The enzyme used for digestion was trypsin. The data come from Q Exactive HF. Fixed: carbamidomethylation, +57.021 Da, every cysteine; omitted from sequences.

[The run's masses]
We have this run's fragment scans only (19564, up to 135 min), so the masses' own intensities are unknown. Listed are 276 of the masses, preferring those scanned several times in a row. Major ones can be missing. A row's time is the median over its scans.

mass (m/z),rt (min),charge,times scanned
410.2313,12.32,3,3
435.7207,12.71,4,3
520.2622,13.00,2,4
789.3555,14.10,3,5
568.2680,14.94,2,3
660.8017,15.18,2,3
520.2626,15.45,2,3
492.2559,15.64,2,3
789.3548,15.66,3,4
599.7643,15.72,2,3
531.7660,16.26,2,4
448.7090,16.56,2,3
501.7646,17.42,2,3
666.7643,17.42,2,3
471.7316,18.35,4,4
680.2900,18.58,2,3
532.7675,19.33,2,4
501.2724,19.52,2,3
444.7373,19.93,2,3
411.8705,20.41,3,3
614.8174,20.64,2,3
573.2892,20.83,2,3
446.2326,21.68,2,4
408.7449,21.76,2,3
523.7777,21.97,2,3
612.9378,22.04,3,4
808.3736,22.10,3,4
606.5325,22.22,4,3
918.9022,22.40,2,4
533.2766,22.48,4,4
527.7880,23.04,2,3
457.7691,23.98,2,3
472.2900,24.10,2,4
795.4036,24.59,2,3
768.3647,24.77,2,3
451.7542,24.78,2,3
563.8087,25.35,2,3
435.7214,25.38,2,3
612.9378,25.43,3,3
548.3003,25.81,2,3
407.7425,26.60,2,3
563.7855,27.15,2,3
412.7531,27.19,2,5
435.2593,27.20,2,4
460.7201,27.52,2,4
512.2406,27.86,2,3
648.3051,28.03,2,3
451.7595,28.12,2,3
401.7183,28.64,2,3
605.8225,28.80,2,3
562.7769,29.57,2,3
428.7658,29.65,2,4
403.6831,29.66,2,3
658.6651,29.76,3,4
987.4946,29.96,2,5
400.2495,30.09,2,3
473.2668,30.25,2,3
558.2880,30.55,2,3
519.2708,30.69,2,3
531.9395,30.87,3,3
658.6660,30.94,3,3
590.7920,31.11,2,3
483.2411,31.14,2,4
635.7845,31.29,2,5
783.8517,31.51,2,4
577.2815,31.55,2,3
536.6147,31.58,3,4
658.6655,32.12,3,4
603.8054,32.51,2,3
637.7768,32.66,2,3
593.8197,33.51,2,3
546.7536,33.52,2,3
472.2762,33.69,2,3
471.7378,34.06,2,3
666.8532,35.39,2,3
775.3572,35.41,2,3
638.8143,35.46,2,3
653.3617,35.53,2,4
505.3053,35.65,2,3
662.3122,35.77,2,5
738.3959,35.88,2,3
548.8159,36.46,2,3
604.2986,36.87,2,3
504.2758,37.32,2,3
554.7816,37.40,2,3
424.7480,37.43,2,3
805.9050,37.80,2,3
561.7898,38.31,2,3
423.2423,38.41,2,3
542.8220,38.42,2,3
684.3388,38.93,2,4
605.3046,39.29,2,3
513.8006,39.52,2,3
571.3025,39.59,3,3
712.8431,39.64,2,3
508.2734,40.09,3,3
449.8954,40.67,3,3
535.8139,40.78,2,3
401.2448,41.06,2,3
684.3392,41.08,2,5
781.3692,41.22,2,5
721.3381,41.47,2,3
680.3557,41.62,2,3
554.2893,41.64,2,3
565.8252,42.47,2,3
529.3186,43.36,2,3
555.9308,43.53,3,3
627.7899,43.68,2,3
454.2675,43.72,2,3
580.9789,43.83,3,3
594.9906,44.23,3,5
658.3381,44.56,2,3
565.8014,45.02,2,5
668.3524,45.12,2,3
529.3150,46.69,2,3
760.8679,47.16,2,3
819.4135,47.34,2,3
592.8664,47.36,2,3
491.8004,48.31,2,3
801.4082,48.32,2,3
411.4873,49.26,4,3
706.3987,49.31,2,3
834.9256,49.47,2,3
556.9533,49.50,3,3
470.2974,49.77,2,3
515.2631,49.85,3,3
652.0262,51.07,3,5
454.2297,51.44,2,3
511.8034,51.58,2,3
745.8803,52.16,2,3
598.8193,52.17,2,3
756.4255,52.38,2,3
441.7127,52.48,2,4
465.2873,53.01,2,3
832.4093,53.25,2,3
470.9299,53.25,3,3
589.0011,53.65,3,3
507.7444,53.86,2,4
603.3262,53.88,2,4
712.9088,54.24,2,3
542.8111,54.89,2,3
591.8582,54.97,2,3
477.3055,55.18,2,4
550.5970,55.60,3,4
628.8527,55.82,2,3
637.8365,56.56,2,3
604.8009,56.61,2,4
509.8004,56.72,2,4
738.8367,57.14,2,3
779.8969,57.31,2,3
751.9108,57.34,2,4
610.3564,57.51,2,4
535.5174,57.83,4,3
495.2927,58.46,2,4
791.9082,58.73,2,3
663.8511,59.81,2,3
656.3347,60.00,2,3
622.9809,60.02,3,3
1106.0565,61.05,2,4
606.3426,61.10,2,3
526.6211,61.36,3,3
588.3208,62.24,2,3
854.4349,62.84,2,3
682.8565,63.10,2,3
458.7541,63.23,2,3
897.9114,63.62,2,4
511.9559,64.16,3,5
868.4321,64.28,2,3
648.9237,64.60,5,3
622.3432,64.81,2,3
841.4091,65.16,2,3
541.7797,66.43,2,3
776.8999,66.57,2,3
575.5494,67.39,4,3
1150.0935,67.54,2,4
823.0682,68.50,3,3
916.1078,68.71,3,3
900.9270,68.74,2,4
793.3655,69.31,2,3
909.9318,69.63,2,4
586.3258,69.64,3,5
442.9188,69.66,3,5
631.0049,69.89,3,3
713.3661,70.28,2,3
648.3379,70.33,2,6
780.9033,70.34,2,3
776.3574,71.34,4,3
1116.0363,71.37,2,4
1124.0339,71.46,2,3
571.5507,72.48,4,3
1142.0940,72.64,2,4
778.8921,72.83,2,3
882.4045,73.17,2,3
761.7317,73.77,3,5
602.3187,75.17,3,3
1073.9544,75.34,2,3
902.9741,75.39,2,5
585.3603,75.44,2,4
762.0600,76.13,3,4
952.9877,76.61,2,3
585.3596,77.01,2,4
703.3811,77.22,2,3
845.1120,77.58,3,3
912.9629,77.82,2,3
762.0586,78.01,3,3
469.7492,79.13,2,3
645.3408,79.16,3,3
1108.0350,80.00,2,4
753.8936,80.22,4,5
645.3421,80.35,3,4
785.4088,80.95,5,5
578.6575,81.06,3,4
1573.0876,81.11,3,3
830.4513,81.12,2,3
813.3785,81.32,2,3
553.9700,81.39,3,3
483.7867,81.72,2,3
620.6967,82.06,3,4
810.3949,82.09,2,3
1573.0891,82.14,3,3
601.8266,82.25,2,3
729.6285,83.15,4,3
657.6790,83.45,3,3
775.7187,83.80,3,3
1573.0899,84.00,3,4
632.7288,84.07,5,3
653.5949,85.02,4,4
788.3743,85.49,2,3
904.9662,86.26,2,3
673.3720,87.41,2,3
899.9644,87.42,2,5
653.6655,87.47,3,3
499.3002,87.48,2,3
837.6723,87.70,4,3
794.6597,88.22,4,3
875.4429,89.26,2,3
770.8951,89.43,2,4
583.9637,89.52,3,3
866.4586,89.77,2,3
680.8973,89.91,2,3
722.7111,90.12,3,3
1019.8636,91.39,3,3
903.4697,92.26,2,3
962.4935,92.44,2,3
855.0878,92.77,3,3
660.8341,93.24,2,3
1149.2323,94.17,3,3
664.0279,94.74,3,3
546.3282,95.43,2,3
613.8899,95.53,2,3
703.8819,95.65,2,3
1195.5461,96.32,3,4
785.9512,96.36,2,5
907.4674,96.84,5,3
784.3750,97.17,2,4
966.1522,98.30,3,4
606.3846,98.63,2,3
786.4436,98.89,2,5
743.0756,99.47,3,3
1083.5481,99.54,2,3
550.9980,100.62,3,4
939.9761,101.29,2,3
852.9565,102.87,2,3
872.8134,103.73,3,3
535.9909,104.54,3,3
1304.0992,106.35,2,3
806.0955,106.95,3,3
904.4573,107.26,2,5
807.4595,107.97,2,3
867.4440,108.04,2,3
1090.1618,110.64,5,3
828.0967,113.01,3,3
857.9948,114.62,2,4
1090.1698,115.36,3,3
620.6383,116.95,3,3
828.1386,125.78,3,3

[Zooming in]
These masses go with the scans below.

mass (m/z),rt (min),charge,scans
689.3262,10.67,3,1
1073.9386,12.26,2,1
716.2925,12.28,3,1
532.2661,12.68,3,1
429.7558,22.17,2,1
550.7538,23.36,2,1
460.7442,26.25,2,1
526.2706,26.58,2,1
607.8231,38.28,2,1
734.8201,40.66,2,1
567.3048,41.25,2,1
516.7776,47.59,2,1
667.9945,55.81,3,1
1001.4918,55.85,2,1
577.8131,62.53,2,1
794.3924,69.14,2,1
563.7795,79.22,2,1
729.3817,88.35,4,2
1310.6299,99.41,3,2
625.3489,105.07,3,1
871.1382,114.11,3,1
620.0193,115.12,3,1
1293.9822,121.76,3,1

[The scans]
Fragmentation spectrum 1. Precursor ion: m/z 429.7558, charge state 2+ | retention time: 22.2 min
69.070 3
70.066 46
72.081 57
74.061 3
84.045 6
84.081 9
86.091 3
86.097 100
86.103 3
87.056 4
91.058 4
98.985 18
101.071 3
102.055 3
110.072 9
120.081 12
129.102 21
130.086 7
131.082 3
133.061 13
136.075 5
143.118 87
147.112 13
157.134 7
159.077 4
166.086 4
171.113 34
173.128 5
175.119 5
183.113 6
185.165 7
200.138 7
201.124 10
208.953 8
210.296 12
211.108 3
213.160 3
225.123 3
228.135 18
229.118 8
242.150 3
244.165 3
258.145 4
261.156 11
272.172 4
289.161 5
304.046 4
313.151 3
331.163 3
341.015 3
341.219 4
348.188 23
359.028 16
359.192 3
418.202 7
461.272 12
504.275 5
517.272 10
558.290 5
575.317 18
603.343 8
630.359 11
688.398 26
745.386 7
Shortlist:
1) AVLNISNK (99%)
Annotated peaks: 86.10 is L/I immonium, 143.12 is a2, 72.08 is V immonium, 171.11 is b2, 688.40 is y6, 348.19 is y3, 129.10 is y1-H2O, 575.32 is y5, 228.14 is LN internal, 147.11 is y1, 461.27 is y4, 261.16 is y2, 201.12 is IS internal, 84.08 is K-NH3 immonium, 200.14 is LN-CO internal, 185.17 is VL-CO internal, 130.09 is y1-NH3, 183.11 is IS-H2O internal, 558.29 is y5-NH3, 173.13 is IS-CO internal, 87.06 is N immonium, 341.22 is LNI internal, 213.16 is VL internal, 331.16 is y3-NH3

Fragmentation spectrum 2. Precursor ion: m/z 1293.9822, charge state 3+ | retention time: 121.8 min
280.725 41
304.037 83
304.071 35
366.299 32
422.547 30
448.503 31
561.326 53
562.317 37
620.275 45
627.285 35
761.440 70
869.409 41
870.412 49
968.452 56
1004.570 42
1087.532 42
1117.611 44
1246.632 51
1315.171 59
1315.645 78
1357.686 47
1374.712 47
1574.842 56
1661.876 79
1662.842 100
Shortlist:
1) SLEGNLETFLFPGTENQELVSSLQENLESLTALEK (60%)
2) anything else (40%)
Annotated peaks: 1661.88 is y15, 761.44 is y7, 1315.17 is y24++, 1574.84 is y14, 561.33 is y5, 1357.69 is y12-NH3, 1374.71 is y12, 1117.61 is y10, 1087.53 is b10-NH3

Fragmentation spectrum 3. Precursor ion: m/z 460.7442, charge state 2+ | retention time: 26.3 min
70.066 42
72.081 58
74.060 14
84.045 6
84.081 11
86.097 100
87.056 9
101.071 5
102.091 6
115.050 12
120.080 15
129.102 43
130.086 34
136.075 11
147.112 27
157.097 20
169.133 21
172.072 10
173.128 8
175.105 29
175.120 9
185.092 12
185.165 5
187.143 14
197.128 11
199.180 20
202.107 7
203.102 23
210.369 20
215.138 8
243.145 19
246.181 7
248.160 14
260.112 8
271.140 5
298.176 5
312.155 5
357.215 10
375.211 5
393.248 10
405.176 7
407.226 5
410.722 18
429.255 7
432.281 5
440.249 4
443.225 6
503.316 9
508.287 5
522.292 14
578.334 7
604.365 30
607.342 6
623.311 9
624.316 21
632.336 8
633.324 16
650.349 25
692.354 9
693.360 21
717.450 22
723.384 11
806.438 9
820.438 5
Shortlist:
1) GGGVQEFVK (99%)
Annotated peaks: 72.08 is V immonium, 129.10 is y1-H2O, 130.09 is y1-NH3, 147.11 is y1, 650.35 is y5, 243.15 is a4, 633.32 is y5-NH3, 120.08 is F immonium, 522.29 is y4, 115.05 is b2, 84.08 is K-NH3 immonium, 172.07 is b3, 393.25 is y3, 87.06 is a2, 806.44 is y7, 632.34 is y5-H2O, 246.18 is y2, 405.18 is QEF internal, 84.05 is E-H2O immonium, 101.07 is Q immonium, 375.21 is y6++, 271.14 is b4

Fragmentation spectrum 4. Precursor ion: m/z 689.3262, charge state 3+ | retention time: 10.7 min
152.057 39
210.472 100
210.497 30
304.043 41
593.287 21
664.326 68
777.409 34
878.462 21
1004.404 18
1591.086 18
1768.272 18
Shortlist:
1) KGETQNEESNATLANSSTGK (60%)
2) anything else (40%)
Annotated peaks: 664.33 is y7, 777.41 is y8, 593.29 is y6, 878.46 is y9

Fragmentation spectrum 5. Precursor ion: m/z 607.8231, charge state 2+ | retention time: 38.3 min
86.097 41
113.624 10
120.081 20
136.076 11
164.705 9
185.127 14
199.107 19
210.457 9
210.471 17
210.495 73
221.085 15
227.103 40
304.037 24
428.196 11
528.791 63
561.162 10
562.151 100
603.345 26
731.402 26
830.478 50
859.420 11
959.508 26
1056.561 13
Shortlist:
1) SAPEVQEVLSR (99%)
Annotated peaks: 528.79 is y9++, 830.48 is y7, 86.10 is L/I immonium, 603.35 is y5, 959.51 is y8, 731.40 is y6, 1056.56 is y9

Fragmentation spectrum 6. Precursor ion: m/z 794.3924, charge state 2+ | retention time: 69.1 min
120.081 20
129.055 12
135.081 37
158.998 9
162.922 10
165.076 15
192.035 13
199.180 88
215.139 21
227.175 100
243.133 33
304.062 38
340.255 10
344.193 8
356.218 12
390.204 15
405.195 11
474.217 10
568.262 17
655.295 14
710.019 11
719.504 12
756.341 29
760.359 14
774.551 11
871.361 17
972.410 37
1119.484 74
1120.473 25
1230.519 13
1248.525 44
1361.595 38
Shortlist:
1) LLLEFTDTSYEEK (99%)
Annotated peaks: 227.18 is b2, 199.18 is a2, 1119.48 is y9, 1248.53 is y10, 1361.60 is y11, 972.41 is y8, 243.13 is LE internal, 756.34 is y6, 215.14 is LE-CO internal, 120.08 is F immonium, 568.26 is y4, 871.36 is y7, 390.20 is LEF internal, 655.30 is y5, 1230.52 is y10-H2O, 356.22 is LLE internal, 405.20 is y3, 340.26 is b3

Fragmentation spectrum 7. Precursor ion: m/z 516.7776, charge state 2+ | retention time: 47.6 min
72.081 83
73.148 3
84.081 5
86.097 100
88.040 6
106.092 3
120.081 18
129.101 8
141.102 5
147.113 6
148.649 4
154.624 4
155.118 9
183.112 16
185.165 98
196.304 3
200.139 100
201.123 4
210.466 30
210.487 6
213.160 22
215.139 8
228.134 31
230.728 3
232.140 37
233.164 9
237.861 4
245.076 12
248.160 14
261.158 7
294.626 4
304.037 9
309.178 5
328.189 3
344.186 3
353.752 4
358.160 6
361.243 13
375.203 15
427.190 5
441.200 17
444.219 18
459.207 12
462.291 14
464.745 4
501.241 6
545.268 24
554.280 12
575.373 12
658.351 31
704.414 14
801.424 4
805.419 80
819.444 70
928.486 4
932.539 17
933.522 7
Shortlist:
1) NIFLTPDGR (99%)
Annotated peaks: 200.14 is a2, 86.10 is L/I immonium, 805.42 is y7, 232.14 is y2, 228.13 is b2, 658.35 is y6, 545.27 is y5, 120.08 is F immonium, 444.22 is y4, 375.20 is b3, 233.16 is IF-CO internal, 215.14 is LT internal, 261.16 is IF internal, 88.04 is D immonium, 427.19 is y4-NH3
Probably co-isolated: VLDELTLTK, charge 2, m/z 516.30; its peaks: 147.11 is y1, 213.16 is b2, 248.16 is y2, 328.19 is b3, 361.24 is y3, 462.29 is y4, 575.37 is y5, 704.41 is y6, 819.44 is y7

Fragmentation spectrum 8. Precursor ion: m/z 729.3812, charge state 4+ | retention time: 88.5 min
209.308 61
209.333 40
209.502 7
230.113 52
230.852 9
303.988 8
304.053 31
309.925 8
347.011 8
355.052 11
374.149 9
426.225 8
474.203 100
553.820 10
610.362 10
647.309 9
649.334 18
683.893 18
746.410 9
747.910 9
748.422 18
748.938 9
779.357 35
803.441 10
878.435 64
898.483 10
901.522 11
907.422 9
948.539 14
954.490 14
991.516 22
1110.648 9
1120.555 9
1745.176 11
Shortlist: none found

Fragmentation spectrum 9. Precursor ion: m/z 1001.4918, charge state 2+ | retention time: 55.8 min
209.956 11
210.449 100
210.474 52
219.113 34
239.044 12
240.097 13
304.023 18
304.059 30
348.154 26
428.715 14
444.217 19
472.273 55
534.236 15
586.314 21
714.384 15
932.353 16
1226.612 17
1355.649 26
Shortlist:
1) FAEWLEQQQQQNPVEK (99%)
Annotated peaks: 472.27 is y4, 219.11 is b2, 348.15 is b3, 1355.65 is y11, 586.31 is y5, 1226.61 is y10, 534.24 is b4, 714.38 is y6

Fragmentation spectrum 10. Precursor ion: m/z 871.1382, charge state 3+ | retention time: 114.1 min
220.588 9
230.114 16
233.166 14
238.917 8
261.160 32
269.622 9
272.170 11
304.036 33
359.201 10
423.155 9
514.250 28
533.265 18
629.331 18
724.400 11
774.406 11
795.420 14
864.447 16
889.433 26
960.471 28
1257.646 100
Shortlist:
1) FLVPTLSDPIASLPSLADQLSSSPR (90%)
Annotated peaks: 1257.65 is y12, 261.16 is b2, 514.25 is PTLSD internal, 960.47 is y9, 889.43 is y8, 629.33 is y12++, 533.27 is y5, 233.17 is a2, 272.17 is y2, 774.41 is y7, 359.20 is y3

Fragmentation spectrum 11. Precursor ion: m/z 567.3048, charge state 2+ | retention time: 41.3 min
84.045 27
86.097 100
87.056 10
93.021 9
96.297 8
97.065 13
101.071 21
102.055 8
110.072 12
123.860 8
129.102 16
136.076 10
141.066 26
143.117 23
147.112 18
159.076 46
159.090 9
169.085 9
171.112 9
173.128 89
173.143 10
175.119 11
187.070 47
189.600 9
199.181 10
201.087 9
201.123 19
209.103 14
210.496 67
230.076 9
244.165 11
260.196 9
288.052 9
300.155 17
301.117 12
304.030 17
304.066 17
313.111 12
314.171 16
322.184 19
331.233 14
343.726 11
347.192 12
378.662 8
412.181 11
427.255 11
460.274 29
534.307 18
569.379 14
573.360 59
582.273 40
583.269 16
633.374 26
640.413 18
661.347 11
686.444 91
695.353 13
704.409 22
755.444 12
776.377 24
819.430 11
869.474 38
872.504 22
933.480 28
Shortlist:
1) SLNDAVM[Oxidation]IVR (99%)
Annotated peaks: 86.10 is L/I immonium, 173.13 is a2, 933.48 is y8, 633.37 is y5, 704.41 is y6, 201.12 is b2, 534.31 is y4, 640.41 is y6-CH4SO, 583.27 is b6-NH3, 569.38 is y5-CH4SO, 755.44 is y7-CH4SO, 175.12 is y1, 412.18 is b4-H2O, 819.43 is y7, 87.06 is N immonium

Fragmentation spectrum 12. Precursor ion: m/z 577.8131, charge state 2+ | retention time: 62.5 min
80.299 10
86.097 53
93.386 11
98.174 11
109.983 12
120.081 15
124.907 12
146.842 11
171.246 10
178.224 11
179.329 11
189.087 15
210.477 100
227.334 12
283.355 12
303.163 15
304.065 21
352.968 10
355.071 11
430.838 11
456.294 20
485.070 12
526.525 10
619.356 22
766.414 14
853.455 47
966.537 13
Shortlist:
1) STLSFYLAPR (99%)
Annotated peaks: 86.10 is L/I immonium, 853.46 is y7, 619.36 is y5, 456.29 is y4, 120.08 is F immonium, 189.09 is b2, 766.41 is y6, 966.54 is y8

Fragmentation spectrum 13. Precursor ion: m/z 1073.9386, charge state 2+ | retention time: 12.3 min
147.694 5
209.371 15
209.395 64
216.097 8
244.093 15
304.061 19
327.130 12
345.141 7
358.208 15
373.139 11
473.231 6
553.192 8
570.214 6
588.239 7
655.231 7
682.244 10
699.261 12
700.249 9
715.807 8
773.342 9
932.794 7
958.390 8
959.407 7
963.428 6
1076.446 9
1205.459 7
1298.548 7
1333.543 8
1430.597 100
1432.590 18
Shortlist:
1) NEENTEPGAESSENADDPNK (90%)
Annotated peaks: 1430.60 is y14, 244.09 is b2, 358.21 is y3, 699.26 is b6-H2O, 327.13 is DPN internal, 373.14 is b3, 1076.45 is y10, 773.34 is y7, 700.25 is b6-NH3, 1333.54 is y13, 216.10 is a2, 715.81 is y14++, 345.14 is a3, 570.21 is b5-H2O, 473.23 is y4

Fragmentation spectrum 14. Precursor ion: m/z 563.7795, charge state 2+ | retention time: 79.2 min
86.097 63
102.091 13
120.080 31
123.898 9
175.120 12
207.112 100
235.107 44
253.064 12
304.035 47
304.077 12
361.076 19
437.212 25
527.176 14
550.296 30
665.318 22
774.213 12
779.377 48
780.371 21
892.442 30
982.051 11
Shortlist:
1) SFINDIFDR (99%)
Annotated peaks: 207.11 is a2, 86.10 is L/I immonium, 779.38 is y6, 235.11 is b2, 120.08 is F immonium, 550.30 is y4, 892.44 is y7, 437.21 is y3, 665.32 is y5, 175.12 is y1

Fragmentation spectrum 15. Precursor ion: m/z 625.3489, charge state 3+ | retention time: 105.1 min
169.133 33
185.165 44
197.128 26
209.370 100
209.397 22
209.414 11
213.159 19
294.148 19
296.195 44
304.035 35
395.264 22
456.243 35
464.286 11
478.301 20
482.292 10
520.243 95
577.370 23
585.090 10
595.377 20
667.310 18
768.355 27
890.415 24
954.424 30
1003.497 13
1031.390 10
Shortlist:
1) LVPVVVSLLGETFPEM[Oxidation]K (90%)
Annotated peaks: 520.24 is y4, 185.17 is a2, 296.20 is VPV internal, 456.24 is y4-CH4SO, 954.42 is y8, 768.36 is y6, 395.26 is VPVV internal, 595.38 is PVVVSL internal, 213.16 is b2, 294.15 is y2, 667.31 is y5

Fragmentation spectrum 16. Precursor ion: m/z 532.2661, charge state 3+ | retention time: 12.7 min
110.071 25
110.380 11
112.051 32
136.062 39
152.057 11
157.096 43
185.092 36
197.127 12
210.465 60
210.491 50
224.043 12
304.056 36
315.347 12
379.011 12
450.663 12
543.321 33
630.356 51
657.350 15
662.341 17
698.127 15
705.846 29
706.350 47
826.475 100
Shortlist:
1) SPSSEGSHPVSPATVR (90%)
Annotated peaks: 826.48 is y8, 630.36 is y6, 706.35 is y14++ iso1, 157.10 is a2, 185.09 is b2, 543.32 is y5, 705.85 is y14++, 110.07 is H immonium, 662.34 is y13++, 197.13 is PV internal

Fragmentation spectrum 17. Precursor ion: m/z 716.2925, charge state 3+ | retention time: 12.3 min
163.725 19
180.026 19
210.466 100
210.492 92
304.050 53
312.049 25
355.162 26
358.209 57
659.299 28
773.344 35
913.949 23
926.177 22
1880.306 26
Shortlist:
1) NEENTEPGAESSENADDPNK (60%)
2) anything else (40%)
Annotated peaks: 358.21 is y3, 773.34 is y7, 659.30 is y6, 355.16 is EPGA internal

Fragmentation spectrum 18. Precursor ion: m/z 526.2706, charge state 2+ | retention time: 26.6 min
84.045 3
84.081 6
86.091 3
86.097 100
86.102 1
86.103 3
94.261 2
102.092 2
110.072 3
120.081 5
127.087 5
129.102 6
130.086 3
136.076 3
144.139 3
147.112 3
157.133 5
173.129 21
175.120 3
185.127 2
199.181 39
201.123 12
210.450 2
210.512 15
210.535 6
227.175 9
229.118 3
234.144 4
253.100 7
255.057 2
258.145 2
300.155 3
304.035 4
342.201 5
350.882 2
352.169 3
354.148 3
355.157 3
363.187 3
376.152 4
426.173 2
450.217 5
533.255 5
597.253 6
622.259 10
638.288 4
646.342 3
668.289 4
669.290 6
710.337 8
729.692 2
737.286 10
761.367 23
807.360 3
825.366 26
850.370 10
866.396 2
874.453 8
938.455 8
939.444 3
Shortlist:
1) ILDIM[Oxidation]SSEK (99%)
Annotated peaks: 86.10 is L/I immonium, 199.18 is a2, 825.37 is y7, 761.37 is y7-CH4SO, 201.12 is LD-CO internal, 227.18 is b2, 874.45 is y8-CH4SO, 938.46 is y8, 710.34 is y6, 84.08 is K-NH3 immonium, 129.10 is y1-H2O, 597.25 is y5, 533.26 is y5-CH4SO, 342.20 is b3, 450.22 is y4, 376.15 is DIM[Oxidation] internal, 646.34 is y6-CH4SO, 363.19 is y3, 229.12 is LD internal, 147.11 is y1, 130.09 is y1-NH3, 84.05 is E-H2O immonium, 807.36 is y7-H2O, 258.15 is y2-H2O

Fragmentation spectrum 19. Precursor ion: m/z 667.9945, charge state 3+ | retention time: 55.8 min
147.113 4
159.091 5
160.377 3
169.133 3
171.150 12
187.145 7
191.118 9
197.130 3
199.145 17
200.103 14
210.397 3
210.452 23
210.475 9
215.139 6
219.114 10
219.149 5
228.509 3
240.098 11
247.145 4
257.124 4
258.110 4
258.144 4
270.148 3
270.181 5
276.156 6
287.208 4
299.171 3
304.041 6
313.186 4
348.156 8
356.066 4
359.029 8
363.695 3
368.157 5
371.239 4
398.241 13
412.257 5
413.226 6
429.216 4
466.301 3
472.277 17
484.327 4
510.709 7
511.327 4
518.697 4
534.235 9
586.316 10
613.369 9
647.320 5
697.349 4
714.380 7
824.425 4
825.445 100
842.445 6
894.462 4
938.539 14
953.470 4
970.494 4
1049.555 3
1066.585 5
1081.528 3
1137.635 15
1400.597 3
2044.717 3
The same neutral mass as scan 9, in a different charge state and at about the same time. Recurring here: that scan's b2, b3, b4, y4, y5 and y6.
Shortlist:
1) FAEWLEQQQQQNPVEK (99%)
Annotated peaks: 472.28 is y4, 586.32 is y5, 219.11 is b2, 191.12 is a2, 534.24 is b4, 348.16 is b3, 714.38 is y6, 276.16 is y2, 842.45 is y7, 647.32 is b5, 159.09 is W immonium, 970.49 is y8, 258.14 is y2-H2O, 697.35 is y6-NH3, 953.47 is y8-NH3, 147.11 is y1, 429.22 is EWL internal, 824.43 is y7-H2O, 1081.53 is y9-NH3
Probably co-isolated: VVAQIPDEIPVR, charge 2, m/z 668.39; its peaks: 199.15 is b2, 270.18 is b3, 371.24 is y3, 398.24 is b4, 484.33 is y4, 511.33 is b5, 613.37 is y5, 825.45 is y7, 938.54 is y8, 1066.59 is y9, 1137.64 is y10

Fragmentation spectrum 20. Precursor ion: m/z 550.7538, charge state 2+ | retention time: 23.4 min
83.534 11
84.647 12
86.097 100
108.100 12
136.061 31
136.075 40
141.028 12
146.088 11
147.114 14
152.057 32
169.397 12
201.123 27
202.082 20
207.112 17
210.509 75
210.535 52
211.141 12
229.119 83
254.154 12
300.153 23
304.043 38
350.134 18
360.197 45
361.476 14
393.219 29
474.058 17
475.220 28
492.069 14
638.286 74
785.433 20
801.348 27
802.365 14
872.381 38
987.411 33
Shortlist:
1) LDAYYDANR (99%)
Annotated peaks: 86.10 is L/I immonium, 229.12 is b2, 638.29 is y5, 360.20 is y3, 136.08 is Y immonium, 872.38 is y7, 987.41 is y8, 475.22 is y4, 801.35 is y6, 201.12 is a2, 300.15 is b3, 350.13 is DAY internal

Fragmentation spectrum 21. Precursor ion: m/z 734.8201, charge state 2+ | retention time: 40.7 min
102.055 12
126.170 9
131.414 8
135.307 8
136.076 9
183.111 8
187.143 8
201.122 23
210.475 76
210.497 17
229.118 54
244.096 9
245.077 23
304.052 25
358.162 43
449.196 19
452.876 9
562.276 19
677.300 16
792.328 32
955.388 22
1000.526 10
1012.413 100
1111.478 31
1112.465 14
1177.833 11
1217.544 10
Shortlist:
1) LDEVGYDDIGGCR (99%)
Annotated peaks: 1012.41 is y9, 229.12 is b2, 358.16 is b3, 792.33 is b7, 1111.48 is y10, 201.12 is a2, 245.08 is DE internal, 955.39 is y8, 562.28 is y5, 449.20 is y4, 677.30 is y6, 102.06 is E immonium, 136.08 is Y immonium

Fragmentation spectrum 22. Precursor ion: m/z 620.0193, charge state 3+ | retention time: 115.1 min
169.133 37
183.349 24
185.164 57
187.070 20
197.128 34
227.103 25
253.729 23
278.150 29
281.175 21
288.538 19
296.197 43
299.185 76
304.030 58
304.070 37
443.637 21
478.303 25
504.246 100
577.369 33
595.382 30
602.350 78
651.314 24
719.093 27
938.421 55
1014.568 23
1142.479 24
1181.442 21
Relative to scan 15, the neutral mass is about 15.99 Da lighter. Shifted by that mass: scan 15's y4 to 504.25, y5 to 651.31, y8 to 938.42.
Shortlist:
1) LVPVVVSLLGETFPEMK (90%)
Annotated peaks: 504.25 is y4, 185.16 is a2, 938.42 is y8, 296.20 is VPV internal, 595.38 is PVVVSL internal, 278.15 is y2, 651.31 is y5

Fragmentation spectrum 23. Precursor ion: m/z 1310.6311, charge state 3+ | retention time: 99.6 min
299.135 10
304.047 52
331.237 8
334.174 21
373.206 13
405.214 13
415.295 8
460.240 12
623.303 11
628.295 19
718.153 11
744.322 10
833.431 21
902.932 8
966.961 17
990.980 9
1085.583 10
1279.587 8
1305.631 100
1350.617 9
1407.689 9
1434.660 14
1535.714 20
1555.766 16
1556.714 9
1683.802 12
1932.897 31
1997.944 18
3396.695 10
Shortlist: unassigned

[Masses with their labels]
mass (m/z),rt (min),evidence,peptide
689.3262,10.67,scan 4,KGETQNEESNATLANSSTGK (uncertain)
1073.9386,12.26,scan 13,NEENTEPGAESSENADDPNK
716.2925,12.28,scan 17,NEENTEPGAESSENADDPNK (uncertain)
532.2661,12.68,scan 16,SPSSEGSHPVSPATVR
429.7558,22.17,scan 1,AVLNISNK
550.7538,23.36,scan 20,LDAYYDANR
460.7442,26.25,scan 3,GGGVQEFVK
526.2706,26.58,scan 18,ILDIM[Oxidation]SSEK
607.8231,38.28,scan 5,SAPEVQEVLSR
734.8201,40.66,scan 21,LDEVGYDDIGGCR
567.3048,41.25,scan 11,SLNDAVM[Oxidation]IVR
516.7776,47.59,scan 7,NIFLTPDGR
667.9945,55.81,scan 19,FAEWLEQQQQQNPVEK
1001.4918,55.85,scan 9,FAEWLEQQQQQNPVEK
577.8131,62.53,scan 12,STLSFYLAPR
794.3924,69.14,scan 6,LLLEFTDTSYEEK
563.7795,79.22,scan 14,SFINDIFDR
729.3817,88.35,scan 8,unassigned
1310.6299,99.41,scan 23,unassigned
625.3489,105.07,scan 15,LVPVVVSLLGETFPEM[Oxidation]K
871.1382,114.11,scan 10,FLVPTLSDPIASLPSLADQLSSSPR
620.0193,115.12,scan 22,LVPVVVSLLGETFPEMK
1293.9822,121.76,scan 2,SLEGNLETFLFPGTENQELVSSLQENLESLTALEK (uncertain)